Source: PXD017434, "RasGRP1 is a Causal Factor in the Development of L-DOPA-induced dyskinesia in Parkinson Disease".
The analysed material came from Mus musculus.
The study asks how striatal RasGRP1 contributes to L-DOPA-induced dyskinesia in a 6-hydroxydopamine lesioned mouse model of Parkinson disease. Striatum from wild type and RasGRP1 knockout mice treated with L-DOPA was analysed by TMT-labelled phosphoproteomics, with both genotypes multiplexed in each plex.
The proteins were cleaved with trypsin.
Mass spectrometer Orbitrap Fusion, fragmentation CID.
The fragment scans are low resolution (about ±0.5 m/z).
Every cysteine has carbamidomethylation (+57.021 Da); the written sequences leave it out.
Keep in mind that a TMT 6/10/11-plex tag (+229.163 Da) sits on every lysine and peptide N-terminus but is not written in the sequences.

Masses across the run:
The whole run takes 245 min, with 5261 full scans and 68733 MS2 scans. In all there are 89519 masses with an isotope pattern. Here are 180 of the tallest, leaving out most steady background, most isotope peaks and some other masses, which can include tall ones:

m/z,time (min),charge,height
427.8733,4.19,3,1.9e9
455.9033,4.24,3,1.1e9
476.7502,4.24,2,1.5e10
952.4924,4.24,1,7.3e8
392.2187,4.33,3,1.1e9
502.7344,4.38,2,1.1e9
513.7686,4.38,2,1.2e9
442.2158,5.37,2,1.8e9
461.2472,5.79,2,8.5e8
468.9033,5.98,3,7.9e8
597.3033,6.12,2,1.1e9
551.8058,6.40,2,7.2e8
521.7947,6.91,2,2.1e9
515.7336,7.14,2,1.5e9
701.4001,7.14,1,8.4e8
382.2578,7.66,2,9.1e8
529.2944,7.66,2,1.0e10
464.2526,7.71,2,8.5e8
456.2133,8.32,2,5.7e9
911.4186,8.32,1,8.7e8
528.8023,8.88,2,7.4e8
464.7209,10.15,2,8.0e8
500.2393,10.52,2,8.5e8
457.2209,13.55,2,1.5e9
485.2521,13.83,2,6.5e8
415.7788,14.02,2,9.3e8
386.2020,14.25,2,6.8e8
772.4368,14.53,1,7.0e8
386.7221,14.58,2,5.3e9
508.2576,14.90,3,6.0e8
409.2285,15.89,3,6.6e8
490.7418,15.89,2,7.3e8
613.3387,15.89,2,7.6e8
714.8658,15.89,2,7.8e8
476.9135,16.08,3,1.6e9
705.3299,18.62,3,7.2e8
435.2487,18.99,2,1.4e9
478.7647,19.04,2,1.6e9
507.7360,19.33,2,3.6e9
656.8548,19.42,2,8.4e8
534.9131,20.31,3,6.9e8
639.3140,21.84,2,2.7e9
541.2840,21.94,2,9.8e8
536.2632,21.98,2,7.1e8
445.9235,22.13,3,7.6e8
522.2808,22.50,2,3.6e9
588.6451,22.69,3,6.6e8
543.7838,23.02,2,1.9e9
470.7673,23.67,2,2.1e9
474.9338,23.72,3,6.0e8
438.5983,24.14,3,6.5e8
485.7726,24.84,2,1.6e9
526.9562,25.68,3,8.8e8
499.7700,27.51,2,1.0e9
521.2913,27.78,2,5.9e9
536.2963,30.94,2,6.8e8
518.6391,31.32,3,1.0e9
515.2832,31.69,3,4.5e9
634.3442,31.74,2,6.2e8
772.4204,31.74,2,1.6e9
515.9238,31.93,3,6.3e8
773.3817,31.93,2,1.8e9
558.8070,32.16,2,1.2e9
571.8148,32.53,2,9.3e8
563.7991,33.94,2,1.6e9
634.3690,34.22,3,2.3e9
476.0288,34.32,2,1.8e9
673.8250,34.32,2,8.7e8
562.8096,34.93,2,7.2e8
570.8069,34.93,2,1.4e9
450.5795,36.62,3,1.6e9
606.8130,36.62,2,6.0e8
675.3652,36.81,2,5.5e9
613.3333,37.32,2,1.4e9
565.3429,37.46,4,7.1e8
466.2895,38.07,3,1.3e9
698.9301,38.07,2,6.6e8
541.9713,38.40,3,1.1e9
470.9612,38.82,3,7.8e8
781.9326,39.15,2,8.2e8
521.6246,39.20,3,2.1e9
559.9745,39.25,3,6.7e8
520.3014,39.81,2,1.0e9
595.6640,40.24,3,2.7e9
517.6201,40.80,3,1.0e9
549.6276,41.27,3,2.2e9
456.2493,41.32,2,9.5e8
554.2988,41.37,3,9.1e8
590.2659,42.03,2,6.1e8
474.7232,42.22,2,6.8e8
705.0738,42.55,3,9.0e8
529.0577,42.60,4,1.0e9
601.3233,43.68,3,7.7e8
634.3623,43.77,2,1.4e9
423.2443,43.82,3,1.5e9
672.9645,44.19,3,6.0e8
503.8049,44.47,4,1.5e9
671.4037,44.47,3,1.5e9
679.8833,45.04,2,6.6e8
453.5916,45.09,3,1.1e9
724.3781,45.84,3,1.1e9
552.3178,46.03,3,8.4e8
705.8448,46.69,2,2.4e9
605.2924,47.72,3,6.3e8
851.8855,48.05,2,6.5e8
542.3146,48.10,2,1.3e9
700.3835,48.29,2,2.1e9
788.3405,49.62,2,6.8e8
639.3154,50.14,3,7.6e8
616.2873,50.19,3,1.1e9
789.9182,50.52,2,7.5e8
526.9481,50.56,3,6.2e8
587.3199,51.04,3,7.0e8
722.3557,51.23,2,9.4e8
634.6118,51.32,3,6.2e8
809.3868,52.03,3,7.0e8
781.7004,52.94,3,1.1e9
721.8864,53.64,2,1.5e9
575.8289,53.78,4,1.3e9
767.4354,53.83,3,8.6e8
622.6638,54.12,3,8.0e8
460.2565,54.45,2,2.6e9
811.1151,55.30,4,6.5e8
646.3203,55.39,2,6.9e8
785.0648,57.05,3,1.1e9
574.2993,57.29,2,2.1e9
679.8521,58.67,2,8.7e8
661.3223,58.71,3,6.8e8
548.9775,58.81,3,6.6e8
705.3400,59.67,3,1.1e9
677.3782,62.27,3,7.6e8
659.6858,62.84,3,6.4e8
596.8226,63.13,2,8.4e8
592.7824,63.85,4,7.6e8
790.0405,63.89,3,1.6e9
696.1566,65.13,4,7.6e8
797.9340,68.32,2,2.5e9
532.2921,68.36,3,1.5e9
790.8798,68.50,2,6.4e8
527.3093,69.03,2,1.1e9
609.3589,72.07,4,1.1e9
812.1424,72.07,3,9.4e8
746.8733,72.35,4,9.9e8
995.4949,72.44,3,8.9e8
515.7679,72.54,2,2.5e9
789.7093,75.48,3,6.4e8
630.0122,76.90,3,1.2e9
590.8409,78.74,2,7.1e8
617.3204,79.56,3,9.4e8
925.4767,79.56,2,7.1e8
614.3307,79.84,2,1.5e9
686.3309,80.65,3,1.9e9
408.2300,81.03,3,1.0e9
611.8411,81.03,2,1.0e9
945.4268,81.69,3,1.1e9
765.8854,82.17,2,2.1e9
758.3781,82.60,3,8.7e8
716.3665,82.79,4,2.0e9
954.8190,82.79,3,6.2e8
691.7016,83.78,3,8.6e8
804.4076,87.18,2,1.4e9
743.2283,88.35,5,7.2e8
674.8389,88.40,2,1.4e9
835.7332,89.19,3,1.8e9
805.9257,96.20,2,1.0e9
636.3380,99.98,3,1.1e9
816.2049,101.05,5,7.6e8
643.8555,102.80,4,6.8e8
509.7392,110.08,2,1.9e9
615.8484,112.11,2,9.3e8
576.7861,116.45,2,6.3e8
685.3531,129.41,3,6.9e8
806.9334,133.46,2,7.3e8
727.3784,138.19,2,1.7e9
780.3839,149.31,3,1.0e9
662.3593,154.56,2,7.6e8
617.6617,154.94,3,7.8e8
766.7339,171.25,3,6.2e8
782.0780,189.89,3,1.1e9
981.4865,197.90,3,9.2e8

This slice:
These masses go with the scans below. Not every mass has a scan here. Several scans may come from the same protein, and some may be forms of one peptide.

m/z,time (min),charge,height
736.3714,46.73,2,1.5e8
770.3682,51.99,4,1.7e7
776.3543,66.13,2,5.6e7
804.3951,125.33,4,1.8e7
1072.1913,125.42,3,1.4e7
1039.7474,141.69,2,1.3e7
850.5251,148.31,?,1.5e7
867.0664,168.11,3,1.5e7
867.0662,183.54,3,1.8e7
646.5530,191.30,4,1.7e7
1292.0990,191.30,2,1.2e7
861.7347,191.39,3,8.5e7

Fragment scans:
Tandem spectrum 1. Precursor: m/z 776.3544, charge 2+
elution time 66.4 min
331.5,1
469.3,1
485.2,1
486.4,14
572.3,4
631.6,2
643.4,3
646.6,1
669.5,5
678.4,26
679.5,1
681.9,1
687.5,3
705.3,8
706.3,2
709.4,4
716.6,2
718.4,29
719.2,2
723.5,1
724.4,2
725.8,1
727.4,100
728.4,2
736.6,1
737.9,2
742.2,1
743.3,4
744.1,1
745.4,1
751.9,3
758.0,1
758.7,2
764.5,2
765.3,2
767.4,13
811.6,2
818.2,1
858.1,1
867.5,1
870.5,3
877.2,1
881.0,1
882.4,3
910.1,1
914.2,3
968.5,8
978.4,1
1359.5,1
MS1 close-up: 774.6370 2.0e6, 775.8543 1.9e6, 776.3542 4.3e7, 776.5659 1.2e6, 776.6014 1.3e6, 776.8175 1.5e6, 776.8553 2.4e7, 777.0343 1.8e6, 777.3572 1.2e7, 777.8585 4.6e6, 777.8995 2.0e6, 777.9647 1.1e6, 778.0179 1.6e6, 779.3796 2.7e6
Rank 1: TATS(ph)ASAS(ph)PTLR
Chance of being right: 35%
Not ruled out: TAT(ph)SASAS(ph)PTLR [30%]; T(ph)ATSASAS(ph)PTLR [15%]
The site of the modification is ambiguous.
Protein: Auxilin (Dnajc6, Q80TZ3)
Labelled peaks (best match): 727.4 [parent-H3PO4++], 486.4 [y(4)+], 767.4 [parent-H2O++], 968.5 [b(8)-H3PO4+], 572.3 [b(4)-H3PO4+], 882.4 [y(8)+], 643.4 [b(5)-H3PO4+], 811.6 [y(7)+]

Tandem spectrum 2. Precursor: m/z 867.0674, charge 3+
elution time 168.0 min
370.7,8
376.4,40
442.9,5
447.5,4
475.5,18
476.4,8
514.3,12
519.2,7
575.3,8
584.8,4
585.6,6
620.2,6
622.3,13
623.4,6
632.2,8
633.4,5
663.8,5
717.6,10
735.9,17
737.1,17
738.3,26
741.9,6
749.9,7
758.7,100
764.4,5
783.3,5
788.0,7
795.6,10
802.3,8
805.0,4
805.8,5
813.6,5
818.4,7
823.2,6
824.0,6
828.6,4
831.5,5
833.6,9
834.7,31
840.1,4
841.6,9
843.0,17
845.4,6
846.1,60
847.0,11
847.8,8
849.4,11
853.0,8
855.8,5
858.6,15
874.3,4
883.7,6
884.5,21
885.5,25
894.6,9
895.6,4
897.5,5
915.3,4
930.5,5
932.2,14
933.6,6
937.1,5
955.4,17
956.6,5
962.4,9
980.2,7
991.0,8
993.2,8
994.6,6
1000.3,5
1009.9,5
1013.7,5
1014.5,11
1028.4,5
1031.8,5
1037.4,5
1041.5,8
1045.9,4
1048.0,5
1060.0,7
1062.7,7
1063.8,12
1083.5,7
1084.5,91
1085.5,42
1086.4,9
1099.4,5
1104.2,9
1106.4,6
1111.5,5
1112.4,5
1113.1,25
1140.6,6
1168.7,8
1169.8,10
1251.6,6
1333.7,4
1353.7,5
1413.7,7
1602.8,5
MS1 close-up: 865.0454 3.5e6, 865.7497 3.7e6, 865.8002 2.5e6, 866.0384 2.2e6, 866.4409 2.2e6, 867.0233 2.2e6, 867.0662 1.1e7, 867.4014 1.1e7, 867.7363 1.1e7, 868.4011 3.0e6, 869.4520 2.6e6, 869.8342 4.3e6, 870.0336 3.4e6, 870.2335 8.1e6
Rank 1: GASS(ph)PDMEPSYGGGLFDM(ox)VK
Chance of being right: 80%
Not ruled out: GAS(ph)SPDMEPSYGGGLFDM(ox)VK [20%]
The site of the modification is ambiguous.
Protein: Auxilin (Dnajc6, Q80TZ3)
Labelled peaks (best match): 758.7 [y(12)++], 1084.5 [b(8)+], 1085.5 [b(8)+ isotope], 376.4 [y(1)+], 834.7 [parent-H3PO4+++], 884.5 [y(5)+], 475.5 [y(2)+], 735.9 [b(12)-H2O++], 955.4 [b(7)+], 858.6 [b(15)++], 932.2 [b(16)++], 622.3 [y(3)+], 514.3 [b(4)-H3PO4+], 1063.8 [b(19)-H3PO4++], 849.4 [b(15)-H2O++], 1168.7 [y(9)+], 1083.5 [b(9)-H3PO4+], 994.6 [y(16)++], 623.4 [y(3)+ isotope], 1602.8 [b(14)+], 1111.5 [y(8)+], 1333.7 [b(11)-H3PO4+]

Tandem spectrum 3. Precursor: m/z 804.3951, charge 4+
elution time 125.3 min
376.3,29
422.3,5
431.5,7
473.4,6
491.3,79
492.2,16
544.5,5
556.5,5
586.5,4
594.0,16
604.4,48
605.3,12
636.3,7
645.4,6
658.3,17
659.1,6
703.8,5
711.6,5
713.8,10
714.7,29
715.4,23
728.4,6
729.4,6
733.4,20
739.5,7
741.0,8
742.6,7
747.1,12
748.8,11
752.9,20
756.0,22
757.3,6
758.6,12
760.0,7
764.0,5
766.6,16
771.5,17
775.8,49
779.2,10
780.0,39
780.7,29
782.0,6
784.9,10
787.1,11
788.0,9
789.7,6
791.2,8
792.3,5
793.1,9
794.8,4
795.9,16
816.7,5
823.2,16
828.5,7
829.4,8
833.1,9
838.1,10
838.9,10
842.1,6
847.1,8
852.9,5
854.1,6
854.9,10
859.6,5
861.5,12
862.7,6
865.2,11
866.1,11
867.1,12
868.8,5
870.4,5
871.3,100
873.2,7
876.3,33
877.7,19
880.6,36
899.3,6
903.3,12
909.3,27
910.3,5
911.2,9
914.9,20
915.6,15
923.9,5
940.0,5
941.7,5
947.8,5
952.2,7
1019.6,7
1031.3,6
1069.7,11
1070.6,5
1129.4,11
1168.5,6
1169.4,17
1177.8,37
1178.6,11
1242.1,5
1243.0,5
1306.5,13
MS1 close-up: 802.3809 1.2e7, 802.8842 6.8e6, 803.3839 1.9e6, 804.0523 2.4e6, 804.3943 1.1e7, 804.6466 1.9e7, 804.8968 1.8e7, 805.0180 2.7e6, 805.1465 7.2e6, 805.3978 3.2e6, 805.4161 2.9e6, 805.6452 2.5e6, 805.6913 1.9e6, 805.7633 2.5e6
Rank 1: GDAAGDKLELSEDS(ph)PNSEQELDK
Chance of being right: 60%
Not ruled out: GDAAGDKLELSEDSPNS(ph)EQELDK [35%]
The site of the modification is ambiguous.
Protein: Sickle tail protein (Skt, A2AQ25)
Labelled peaks (best match): 491.3 [y(2)+], 604.4 [y(3)+], 780.0 [parent-H3PO4++++], 1177.8 [b(18)++], 880.6 [b(13)++], 376.3 [y(1)+], 715.4 [y(4)-H2O+ or b(10)++], 733.4 [y(4)+], 658.3 [b(9)++], 823.2 [b(12)++], 492.2 [y(2)+ isotope], 594.0 [b(8)++], 1306.5 [b(20)++], 605.3 [y(3)+ isotope], 758.6 [b(11)++], 861.5 [y(5)+], 1069.7 [b(16)++], 862.7 [y(5)+ isotope]

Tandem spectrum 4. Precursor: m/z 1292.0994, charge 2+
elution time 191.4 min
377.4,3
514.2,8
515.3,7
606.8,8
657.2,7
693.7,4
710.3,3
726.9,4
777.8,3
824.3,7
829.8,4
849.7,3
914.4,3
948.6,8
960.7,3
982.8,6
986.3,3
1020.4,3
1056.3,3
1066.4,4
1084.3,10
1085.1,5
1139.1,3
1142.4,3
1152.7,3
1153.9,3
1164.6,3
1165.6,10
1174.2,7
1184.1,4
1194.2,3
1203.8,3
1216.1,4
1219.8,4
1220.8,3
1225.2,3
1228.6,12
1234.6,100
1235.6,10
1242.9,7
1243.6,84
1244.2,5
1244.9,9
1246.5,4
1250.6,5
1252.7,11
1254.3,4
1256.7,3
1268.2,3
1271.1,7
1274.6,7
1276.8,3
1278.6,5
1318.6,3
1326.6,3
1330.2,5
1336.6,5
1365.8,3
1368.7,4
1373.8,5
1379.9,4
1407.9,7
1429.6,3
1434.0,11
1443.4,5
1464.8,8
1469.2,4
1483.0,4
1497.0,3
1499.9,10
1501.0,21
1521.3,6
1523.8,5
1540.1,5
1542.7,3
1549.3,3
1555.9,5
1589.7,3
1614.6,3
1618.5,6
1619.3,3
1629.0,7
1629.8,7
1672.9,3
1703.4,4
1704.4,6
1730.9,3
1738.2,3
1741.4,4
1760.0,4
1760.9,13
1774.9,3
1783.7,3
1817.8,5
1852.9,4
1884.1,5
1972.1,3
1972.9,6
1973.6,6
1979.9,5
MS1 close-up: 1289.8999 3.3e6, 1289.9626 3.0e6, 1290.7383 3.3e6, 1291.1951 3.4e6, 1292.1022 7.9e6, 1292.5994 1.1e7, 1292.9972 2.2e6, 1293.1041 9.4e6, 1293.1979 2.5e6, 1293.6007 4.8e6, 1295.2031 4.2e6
Rank 1: GASS(ph)PDMEPSYGGGLFDMVK
Chance of being right: 75%
Not ruled out: GAS(ph)SPDMEPSYGGGLFDMVK [15%]
The site of the modification is ambiguous.
Protein: Auxilin (Dnajc6, Q80TZ3)
Labelled peaks (best match): 1243.6 [parent-H3PO4++], 1084.3 [b(8)+], 1499.9 [y(12)+], 514.2 [b(4)-H3PO4+], 824.3 [b(6)+], 1629.0 [y(13)+], 1250.6 [b(10)-H2O+], 1066.4 [b(8)-H2O+], 1760.0 [y(14)+], 1972.1 [y(16)+], 1152.7 [y(9)+]

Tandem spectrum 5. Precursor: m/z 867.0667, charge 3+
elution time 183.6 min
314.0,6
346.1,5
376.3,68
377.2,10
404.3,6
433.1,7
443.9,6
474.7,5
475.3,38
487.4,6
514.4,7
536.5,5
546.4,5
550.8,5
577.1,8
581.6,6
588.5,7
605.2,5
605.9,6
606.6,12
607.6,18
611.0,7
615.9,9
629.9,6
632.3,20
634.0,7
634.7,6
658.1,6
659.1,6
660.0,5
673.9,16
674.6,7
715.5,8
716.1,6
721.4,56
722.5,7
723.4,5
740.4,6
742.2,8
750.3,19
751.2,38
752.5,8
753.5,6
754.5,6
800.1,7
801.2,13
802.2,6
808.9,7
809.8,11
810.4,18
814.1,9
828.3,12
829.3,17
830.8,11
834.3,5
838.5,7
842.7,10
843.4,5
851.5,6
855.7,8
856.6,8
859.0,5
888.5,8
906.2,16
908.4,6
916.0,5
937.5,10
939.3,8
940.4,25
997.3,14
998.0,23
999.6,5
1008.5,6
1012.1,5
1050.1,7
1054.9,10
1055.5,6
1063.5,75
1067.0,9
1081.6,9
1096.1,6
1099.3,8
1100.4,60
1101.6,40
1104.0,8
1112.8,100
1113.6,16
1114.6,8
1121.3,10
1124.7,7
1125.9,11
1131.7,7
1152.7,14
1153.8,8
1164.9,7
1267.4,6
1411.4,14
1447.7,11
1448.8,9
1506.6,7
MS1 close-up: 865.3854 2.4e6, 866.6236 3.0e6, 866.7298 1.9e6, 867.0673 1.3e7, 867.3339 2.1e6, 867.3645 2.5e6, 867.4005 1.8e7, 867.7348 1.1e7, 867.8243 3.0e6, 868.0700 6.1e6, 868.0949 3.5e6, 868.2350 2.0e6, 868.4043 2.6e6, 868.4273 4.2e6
Rank 1: GASS(ph)PDM(ox)EPSYGGGLFDMVK
Chance of being right: 80%
Not ruled out: GAS(ph)SPDM(ox)EPSYGGGLFDMVK [20%]
The site of the modification is ambiguous.
Protein: Auxilin (Dnajc6, Q80TZ3)
Labelled peaks (best match): 1112.8 [b(19)++], 376.3 [y(1)+], 1100.4 [b(8)+], 721.4 [y(4)+], 1101.6 [b(8)+ isotope], 475.3 [y(2)+], 940.4 [b(16)++], 750.3 [y(12)++], 1152.7 [y(9)+], 997.3 [b(17)++], 809.8 [b(14)++], 1447.7 [b(11)+], 377.2 [y(1)+ isotope], 1448.8 [b(11)+ isotope], 577.1 [y(9)++], 888.5 [y(14)++], 1153.8 [y(9)+ isotope], 722.5 [y(4)+ isotope]

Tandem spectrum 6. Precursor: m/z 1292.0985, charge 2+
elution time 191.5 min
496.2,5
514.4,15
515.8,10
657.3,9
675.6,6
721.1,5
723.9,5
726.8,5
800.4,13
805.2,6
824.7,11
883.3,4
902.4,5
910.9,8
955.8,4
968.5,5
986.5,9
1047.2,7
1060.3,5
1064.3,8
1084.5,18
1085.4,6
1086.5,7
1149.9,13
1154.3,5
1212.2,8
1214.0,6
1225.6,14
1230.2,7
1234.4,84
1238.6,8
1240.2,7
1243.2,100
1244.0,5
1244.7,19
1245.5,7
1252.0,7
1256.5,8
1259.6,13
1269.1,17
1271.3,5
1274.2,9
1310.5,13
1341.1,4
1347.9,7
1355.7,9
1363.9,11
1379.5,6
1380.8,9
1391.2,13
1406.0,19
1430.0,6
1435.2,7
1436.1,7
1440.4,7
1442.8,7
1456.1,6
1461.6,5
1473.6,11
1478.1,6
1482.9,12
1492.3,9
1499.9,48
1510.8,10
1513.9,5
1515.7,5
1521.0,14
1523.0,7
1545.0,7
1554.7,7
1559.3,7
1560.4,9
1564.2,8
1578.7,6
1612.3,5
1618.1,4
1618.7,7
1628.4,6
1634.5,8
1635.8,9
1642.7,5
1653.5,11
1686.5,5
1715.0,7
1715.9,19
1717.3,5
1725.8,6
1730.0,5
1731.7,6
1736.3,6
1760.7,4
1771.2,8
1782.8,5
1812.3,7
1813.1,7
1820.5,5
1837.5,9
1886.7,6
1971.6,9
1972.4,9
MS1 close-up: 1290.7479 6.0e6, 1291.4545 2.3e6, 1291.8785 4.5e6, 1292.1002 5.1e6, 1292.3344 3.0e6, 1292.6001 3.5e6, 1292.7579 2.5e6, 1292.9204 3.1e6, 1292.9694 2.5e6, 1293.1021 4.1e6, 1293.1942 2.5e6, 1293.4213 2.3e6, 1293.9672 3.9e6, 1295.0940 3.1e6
Rank 1: GASS(ph)PDMEPSYGGGLFDMVK
Chance of being right: 80%
Not ruled out: GAS(ph)SPDMEPSYGGGLFDMVK [10%]
The site of the modification is ambiguous.
Protein: Auxilin (Dnajc6, Q80TZ3)
Labelled peaks (best match): 1243.2 [parent-H3PO4++], 1499.9 [y(12)+], 1715.9 [b(15)+], 1084.5 [b(8)+], 514.4 [b(4)-H3PO4+], 1482.9 [y(12)-NH3+], 824.7 [b(6)+], 986.5 [b(8)-H3PO4+], 1085.4 [b(8)+ isotope], 1618.1 [b(15)-H3PO4+]

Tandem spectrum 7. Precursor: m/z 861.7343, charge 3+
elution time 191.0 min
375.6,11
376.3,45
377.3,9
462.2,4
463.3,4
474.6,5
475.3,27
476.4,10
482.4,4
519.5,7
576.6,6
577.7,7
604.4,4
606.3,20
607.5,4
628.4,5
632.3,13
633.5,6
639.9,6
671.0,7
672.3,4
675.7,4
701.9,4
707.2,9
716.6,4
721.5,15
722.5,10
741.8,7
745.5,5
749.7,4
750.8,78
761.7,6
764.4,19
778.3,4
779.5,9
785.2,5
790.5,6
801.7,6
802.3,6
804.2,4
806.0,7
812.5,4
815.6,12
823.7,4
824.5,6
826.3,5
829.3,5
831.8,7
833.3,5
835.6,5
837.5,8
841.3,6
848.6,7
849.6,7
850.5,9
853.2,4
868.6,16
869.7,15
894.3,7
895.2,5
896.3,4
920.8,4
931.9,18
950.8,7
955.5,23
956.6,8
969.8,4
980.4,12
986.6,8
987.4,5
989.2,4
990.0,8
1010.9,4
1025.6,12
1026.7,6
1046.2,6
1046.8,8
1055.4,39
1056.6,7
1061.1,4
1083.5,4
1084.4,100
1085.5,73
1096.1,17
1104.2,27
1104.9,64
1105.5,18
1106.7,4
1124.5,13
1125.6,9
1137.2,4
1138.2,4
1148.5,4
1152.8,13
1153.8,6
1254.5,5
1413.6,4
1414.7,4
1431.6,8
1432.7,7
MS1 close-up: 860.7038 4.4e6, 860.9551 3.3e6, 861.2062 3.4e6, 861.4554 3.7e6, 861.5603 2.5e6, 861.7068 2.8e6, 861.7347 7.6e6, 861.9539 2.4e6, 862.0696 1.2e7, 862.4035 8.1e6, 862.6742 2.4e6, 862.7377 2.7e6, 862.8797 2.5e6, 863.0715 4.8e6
Rank 1: GASS(ph)PDMEPSYGGGLFDMVK
Chance of being right: 80%
Not ruled out: GAS(ph)SPDMEPSYGGGLFDMVK [15%]
The site of the modification is ambiguous.
Protein: Auxilin (Dnajc6, Q80TZ3)
Labelled peaks (best match): 1084.4 [b(8)+], 750.8 [y(12)++], 1085.5 [b(8)+ isotope], 1104.9 [b(19)++], 376.3 [y(1)+], 1055.4 [b(18)++], 475.3 [y(2)+], 955.5 [b(7)+], 606.3 [y(3)+], 764.4 [b(13)-H2O++], 931.9 [b(16)++], 868.6 [y(5)+], 721.5 [y(4)+], 1152.8 [y(9)+], 980.4 [b(17)-H2O++], 476.4 [y(2)+ isotope], 850.5 [y(5)-H2O+], 377.3 [y(1)+ isotope], 1431.6 [b(11)+], 956.6 [b(7)+ isotope], 1432.7 [b(11)+ isotope], 824.5 [b(6)+], 1153.8 [y(9)+ isotope], 607.5 [y(3)+ isotope], 1083.5 [b(9)-H3PO4+]

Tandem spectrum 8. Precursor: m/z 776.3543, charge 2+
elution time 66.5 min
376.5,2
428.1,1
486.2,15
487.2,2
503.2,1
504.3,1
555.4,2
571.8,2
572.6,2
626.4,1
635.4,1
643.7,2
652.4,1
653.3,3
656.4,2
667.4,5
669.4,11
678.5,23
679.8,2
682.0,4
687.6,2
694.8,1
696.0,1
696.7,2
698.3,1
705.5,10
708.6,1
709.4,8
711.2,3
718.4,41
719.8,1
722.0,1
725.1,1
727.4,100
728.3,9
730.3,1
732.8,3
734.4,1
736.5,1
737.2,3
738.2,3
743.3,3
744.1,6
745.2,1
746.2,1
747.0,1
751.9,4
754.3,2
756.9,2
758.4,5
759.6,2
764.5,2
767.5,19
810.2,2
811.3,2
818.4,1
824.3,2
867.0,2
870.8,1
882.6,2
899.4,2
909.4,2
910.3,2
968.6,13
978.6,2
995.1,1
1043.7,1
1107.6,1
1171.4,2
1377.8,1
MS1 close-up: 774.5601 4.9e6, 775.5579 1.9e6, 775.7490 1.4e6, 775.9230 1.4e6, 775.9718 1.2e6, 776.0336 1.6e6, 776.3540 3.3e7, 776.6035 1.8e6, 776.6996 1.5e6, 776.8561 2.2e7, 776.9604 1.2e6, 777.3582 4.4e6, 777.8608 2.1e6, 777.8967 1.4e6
Rank 1: TATS(ph)ASAS(ph)PTLR
Chance of being right: 75%
Not ruled out: T(ph)ATSASAS(ph)PTLR [20%]
The site of the modification is ambiguous.
Protein: Auxilin (Dnajc6, Q80TZ3)
Labelled peaks (best match): 727.4 [parent-H3PO4++], 767.5 [parent-H2O++], 486.2 [y(4)+], 968.6 [b(8)-H3PO4+], 653.3 [y(5)+], 899.4 [b(7)+], 487.2 [y(4)+ isotope], 626.4 [y(6)-H3PO4+]

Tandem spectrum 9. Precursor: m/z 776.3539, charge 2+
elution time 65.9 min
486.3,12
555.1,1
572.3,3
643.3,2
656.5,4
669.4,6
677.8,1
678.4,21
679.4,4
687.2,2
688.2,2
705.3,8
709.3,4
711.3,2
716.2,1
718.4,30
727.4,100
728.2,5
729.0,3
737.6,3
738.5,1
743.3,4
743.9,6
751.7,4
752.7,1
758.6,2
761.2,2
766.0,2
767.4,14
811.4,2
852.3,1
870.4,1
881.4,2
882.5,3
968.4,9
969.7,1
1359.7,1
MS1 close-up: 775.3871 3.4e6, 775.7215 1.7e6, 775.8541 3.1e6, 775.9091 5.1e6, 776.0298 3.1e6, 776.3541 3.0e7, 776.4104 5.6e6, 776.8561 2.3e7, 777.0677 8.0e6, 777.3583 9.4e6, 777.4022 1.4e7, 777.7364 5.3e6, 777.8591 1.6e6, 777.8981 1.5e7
Rank 1: T(ph)ATSASAS(ph)PTLR
Chance of being right: 40%
Not ruled out: TAT(ph)SASAS(ph)PTLR [20%]; TATS(ph)ASAS(ph)PTLR [20%]
The site of the modification is ambiguous.
Protein: Auxilin (Dnajc6, Q80TZ3), if the peptide is right
Labelled peaks (best match): 727.4 [parent-H3PO4++], 767.4 [parent-H2O++], 486.3 [y(4)+], 968.4 [b(8)-H3PO4+], 882.5 [y(8)+], 572.3 [b(4)-H3PO4+], 643.3 [b(5)-H3PO4+]

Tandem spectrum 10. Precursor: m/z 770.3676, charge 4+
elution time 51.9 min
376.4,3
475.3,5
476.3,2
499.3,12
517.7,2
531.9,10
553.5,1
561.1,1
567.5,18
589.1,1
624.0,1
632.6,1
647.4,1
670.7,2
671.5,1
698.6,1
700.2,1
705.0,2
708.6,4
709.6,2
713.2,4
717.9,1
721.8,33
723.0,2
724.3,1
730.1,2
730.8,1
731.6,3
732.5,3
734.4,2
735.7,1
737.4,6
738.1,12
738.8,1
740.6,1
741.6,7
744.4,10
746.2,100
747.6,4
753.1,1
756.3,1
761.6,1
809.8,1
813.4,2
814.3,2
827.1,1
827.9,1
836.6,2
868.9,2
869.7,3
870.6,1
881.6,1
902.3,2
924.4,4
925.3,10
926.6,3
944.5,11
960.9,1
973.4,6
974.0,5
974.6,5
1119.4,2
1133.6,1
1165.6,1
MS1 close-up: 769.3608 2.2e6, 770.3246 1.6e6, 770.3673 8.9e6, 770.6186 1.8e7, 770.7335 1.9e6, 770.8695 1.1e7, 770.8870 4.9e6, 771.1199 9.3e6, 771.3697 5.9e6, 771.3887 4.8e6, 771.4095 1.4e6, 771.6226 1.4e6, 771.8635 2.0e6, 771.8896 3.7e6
Rank 1: HQEETAHAPGQPLHCSTGS(ph)PGDVK
Chance of being right: 75%
Not ruled out: HQEETAHAPGQPLHCS(ph)TGSPGDVK [10%]; HQEETAHAPGQPLHCST(ph)GSPGDVK [10%]
The site of the modification is ambiguous.
Protein: Sickle tail protein (Skt, A2AQ25)
Labelled peaks (best match): 746.2 [parent-H3PO4++++], 567.5 [b(8)++], 499.3 [b(12)-H2O+++ or b(12)-NH3+++], 744.4 [y(5)+], 925.3 [b(6)+ or y(15)++], 531.9 [b(7)++], 973.4 [y(16)++], 475.3 [y(2)+], 924.4 [y(16)-H3PO4++], 708.6 [b(11)++], 376.4 [y(1)+], 1119.4 [b(19)-H3PO4++]

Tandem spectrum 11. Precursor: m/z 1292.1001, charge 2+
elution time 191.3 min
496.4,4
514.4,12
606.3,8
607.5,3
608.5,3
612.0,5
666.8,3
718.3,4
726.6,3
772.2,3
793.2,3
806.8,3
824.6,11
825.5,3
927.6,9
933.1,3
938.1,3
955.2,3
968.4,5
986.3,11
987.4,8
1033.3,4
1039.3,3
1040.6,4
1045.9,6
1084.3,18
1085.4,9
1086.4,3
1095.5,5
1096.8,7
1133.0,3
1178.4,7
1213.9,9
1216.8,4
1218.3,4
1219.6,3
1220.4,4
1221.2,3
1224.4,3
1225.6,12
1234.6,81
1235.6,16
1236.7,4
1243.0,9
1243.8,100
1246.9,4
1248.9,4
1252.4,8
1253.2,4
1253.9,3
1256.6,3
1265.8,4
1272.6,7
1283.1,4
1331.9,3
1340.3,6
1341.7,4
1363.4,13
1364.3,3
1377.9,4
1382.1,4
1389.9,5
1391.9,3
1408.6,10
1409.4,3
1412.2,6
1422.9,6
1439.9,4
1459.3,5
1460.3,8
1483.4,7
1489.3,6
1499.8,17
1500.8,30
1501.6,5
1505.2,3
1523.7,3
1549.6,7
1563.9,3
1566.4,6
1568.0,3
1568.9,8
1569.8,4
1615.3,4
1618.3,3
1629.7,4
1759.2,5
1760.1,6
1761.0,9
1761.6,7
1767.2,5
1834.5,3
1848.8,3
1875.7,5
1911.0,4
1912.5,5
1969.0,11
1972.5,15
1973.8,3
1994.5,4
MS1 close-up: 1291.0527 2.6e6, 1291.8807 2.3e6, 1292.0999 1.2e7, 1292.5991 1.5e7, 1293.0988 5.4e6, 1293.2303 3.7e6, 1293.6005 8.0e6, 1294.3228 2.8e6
Rank 1: GASS(ph)PDMEPSYGGGLFDMVK
Chance of being right: 75%
Not ruled out: GAS(ph)SPDMEPSYGGGLFDMVK [10%]
The site of the modification is ambiguous.
Protein: Auxilin (Dnajc6, Q80TZ3)
Labelled peaks (best match): 1084.3 [b(8)+], 1499.8 [y(12)+], 514.4 [b(4)-H3PO4+], 986.3 [b(8)-H3PO4+], 824.6 [b(6)+], 1243.0 [parent-H3PO4++], 1085.4 [b(8)+ isotope], 927.6 [a(7)+], 606.3 [y(3)+], 987.4 [b(8)-H3PO4+ isotope], 1095.5 [y(8)+], 607.5 [y(3)+ isotope], 955.2 [b(7)+], 825.5 [b(6)+ isotope]

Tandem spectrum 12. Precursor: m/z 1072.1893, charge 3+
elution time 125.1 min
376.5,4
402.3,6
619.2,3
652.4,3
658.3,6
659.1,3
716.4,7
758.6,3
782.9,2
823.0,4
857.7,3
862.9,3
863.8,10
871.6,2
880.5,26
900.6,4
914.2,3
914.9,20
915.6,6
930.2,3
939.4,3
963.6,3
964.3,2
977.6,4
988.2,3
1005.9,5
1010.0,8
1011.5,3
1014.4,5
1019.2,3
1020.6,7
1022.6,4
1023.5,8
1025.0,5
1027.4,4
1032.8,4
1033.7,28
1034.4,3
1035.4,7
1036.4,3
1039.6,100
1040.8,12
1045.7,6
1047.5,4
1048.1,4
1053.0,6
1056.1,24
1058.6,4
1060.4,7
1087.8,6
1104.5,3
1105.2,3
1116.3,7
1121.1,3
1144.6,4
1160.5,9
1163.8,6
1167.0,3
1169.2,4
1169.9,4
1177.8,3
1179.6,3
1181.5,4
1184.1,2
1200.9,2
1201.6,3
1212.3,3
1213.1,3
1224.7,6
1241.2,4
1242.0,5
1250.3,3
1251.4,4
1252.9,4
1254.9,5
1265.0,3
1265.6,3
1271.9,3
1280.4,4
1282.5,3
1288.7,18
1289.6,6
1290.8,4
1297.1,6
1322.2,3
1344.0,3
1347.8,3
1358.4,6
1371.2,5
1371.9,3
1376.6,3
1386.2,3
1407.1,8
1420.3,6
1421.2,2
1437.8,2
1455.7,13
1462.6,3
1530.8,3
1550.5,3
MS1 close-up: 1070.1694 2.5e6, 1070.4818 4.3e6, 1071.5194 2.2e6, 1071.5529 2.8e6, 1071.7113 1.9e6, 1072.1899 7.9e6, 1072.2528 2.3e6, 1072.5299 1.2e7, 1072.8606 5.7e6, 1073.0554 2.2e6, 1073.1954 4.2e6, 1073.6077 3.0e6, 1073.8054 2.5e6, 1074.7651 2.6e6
Rank 1: GDAAGDKLELSEDS(ph)PNSEQELDK
Chance of being right: 95%
Protein: Sickle tail protein (Skt, A2AQ25)
Labelled peaks: 1039.6 [parent-H3PO4+++], 880.5 [b(13)++], 914.9 [y(20)+++ or b(14)-H3PO4++], 1288.7 [y(9)+], 1455.7 [y(10)+], 1020.6 [b(16)-H3PO4++], 716.4 [b(6)+], 402.3 [b(2)+], 1289.6 [y(9)+ isotope], 376.5 [y(1)+], 963.6 [b(15)-H3PO4++]

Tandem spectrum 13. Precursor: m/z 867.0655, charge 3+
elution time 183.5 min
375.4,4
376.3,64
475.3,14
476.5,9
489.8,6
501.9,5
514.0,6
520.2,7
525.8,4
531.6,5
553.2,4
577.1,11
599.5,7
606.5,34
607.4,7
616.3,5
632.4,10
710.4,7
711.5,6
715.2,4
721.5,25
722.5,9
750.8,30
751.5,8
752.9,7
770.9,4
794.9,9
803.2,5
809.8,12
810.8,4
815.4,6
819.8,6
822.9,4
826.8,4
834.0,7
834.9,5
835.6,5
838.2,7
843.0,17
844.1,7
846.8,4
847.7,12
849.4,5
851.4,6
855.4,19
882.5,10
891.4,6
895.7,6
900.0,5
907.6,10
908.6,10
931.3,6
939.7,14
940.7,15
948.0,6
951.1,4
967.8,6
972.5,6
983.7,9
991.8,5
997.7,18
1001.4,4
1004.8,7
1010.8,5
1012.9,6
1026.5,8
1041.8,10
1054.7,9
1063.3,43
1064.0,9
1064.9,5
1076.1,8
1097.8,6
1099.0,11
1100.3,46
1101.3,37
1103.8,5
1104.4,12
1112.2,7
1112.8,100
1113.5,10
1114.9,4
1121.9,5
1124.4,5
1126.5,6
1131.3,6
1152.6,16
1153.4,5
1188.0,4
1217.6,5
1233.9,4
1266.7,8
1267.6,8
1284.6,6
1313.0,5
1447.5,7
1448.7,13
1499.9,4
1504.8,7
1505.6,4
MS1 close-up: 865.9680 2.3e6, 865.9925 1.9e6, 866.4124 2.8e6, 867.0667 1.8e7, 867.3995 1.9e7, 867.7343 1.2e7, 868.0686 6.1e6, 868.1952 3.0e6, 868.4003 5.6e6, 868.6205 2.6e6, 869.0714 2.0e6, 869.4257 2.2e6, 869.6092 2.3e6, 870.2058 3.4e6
Rank 1: GASS(ph)PDM(ox)EPSYGGGLFDMVK
Chance of being right: 80%
Not ruled out: GAS(ph)SPDM(ox)EPSYGGGLFDMVK [20%]
The site of the modification is ambiguous.
Protein: Auxilin (Dnajc6, Q80TZ3)
Labelled peaks (best match): 1112.8 [b(19)++], 376.3 [y(1)+], 1100.3 [b(8)+], 1063.3 [b(18)++], 1101.3 [b(8)+ isotope], 606.5 [y(3)+], 750.8 [y(12)++], 721.5 [y(4)+], 997.7 [b(17)++], 1152.6 [y(9)+], 939.7 [b(16)++], 475.3 [y(2)+], 809.8 [b(14)++], 577.1 [y(9)++], 722.5 [y(4)+ isotope], 1447.5 [b(11)+], 607.4 [y(3)+ isotope], 1284.6 [b(10)+], 1499.9 [y(12)+]

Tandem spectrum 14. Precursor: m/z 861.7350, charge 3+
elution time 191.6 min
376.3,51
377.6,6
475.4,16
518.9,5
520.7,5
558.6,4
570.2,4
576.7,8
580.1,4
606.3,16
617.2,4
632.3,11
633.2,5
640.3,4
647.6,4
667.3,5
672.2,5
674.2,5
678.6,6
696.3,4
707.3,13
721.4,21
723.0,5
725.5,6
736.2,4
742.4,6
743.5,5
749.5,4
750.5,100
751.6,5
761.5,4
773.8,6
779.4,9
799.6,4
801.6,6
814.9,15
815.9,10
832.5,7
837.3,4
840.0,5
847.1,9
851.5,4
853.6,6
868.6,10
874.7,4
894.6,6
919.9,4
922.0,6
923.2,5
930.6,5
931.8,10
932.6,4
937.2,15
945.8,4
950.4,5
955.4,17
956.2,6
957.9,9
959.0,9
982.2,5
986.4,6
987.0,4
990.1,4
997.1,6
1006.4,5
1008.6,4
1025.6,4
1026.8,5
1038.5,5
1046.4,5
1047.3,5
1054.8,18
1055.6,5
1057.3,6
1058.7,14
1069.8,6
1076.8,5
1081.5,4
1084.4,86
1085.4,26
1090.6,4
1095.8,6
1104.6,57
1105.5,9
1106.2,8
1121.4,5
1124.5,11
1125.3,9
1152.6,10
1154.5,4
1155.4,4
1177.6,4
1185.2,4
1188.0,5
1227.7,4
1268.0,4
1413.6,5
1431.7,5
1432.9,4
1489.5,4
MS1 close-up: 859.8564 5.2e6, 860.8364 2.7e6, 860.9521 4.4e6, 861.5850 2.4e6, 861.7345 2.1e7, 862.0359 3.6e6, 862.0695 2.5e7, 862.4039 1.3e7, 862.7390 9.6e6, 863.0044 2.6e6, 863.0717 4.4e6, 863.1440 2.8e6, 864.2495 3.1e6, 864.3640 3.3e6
Rank 1: GASS(ph)PDMEPSYGGGLFDMVK
Chance of being right: 85%
Not ruled out: GAS(ph)SPDMEPSYGGGLFDMVK [15%]
The site of the modification is ambiguous.
Protein: Auxilin (Dnajc6, Q80TZ3)
Labelled peaks (best match): 750.5 [y(12)++], 1084.4 [b(8)+], 1104.6 [b(19)++], 376.3 [y(1)+], 1085.4 [b(8)+ isotope], 721.4 [y(4)+], 1054.8 [b(18)++], 955.4 [b(7)+], 606.3 [y(3)+], 475.4 [y(2)+], 814.9 [y(13)++], 707.3 [b(11)-H2O++], 1152.6 [y(9)+], 868.6 [y(5)+], 931.8 [b(16)++], 956.2 [b(7)+ isotope], 667.3 [b(11)-H3PO4++], 1038.5 [y(7)+], 851.5 [y(5)-NH3+]

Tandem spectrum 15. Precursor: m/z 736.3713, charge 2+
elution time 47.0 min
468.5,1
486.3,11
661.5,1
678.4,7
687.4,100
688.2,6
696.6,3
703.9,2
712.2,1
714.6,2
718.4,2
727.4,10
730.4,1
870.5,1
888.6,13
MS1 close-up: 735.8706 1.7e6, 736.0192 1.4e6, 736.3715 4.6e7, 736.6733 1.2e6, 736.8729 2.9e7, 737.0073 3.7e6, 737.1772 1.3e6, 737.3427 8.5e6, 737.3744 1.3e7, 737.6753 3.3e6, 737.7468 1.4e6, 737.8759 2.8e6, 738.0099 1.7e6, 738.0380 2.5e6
Rank 1: TATSASAS(ph)PTLR
Chance of being right: 45%
Not ruled out: TATSAS(ph)ASPTLR [10%]
The site of the modification is ambiguous.
Protein: Auxilin (Dnajc6, Q80TZ3), if the peptide is right
Labelled peaks (best match): 687.4 [parent-H3PO4++], 888.6 [b(8)-H3PO4+], 486.3 [y(4)+], 727.4 [parent-H2O++]

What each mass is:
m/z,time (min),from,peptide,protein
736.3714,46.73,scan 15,TATSASAS(ph)PTLR (only a guess),"Dnajc6, if the peptide is right"
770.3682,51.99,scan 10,HQEETAHAPGQPLHCSTGS(ph)PGDVK (site uncertain),Skt
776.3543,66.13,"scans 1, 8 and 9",TATS(ph)ASAS(ph)PTLR (site uncertain),Dnajc6
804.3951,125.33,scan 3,GDAAGDKLELSEDS(ph)PNSEQELDK (site uncertain),Skt
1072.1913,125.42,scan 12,GDAAGDKLELSEDS(ph)PNSEQELDK,Skt
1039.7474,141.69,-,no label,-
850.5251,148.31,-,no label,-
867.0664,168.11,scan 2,GASS(ph)PDMEPSYGGGLFDM(ox)VK (site uncertain),Dnajc6
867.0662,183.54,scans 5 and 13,GASS(ph)PDM(ox)EPSYGGGLFDMVK (site uncertain),Dnajc6
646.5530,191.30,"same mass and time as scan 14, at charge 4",GASS(ph)PDMEPSYGGGLFDMVK (site uncertain),Dnajc6
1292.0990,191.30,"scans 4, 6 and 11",GASS(ph)PDMEPSYGGGLFDMVK (site uncertain),Dnajc6
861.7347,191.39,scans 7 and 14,GASS(ph)PDMEPSYGGGLFDMVK (site uncertain),Dnajc6

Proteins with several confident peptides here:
- Scans 1, 2, 4, 5, 6, 7, 8, 11, 13 and 14: 2 peptides of Auxilin (Dnajc6, Q80TZ3). These scans cover residues 33-52 and 588-599 of its 938 residues. Scans 9 and 15 may belong here too.
- Scans 3, 10 and 12: 2 peptides of Sickle tail protein (Skt, A2AQ25). These scans cover residues 851-874 and 1022-1044 of its 1946 residues.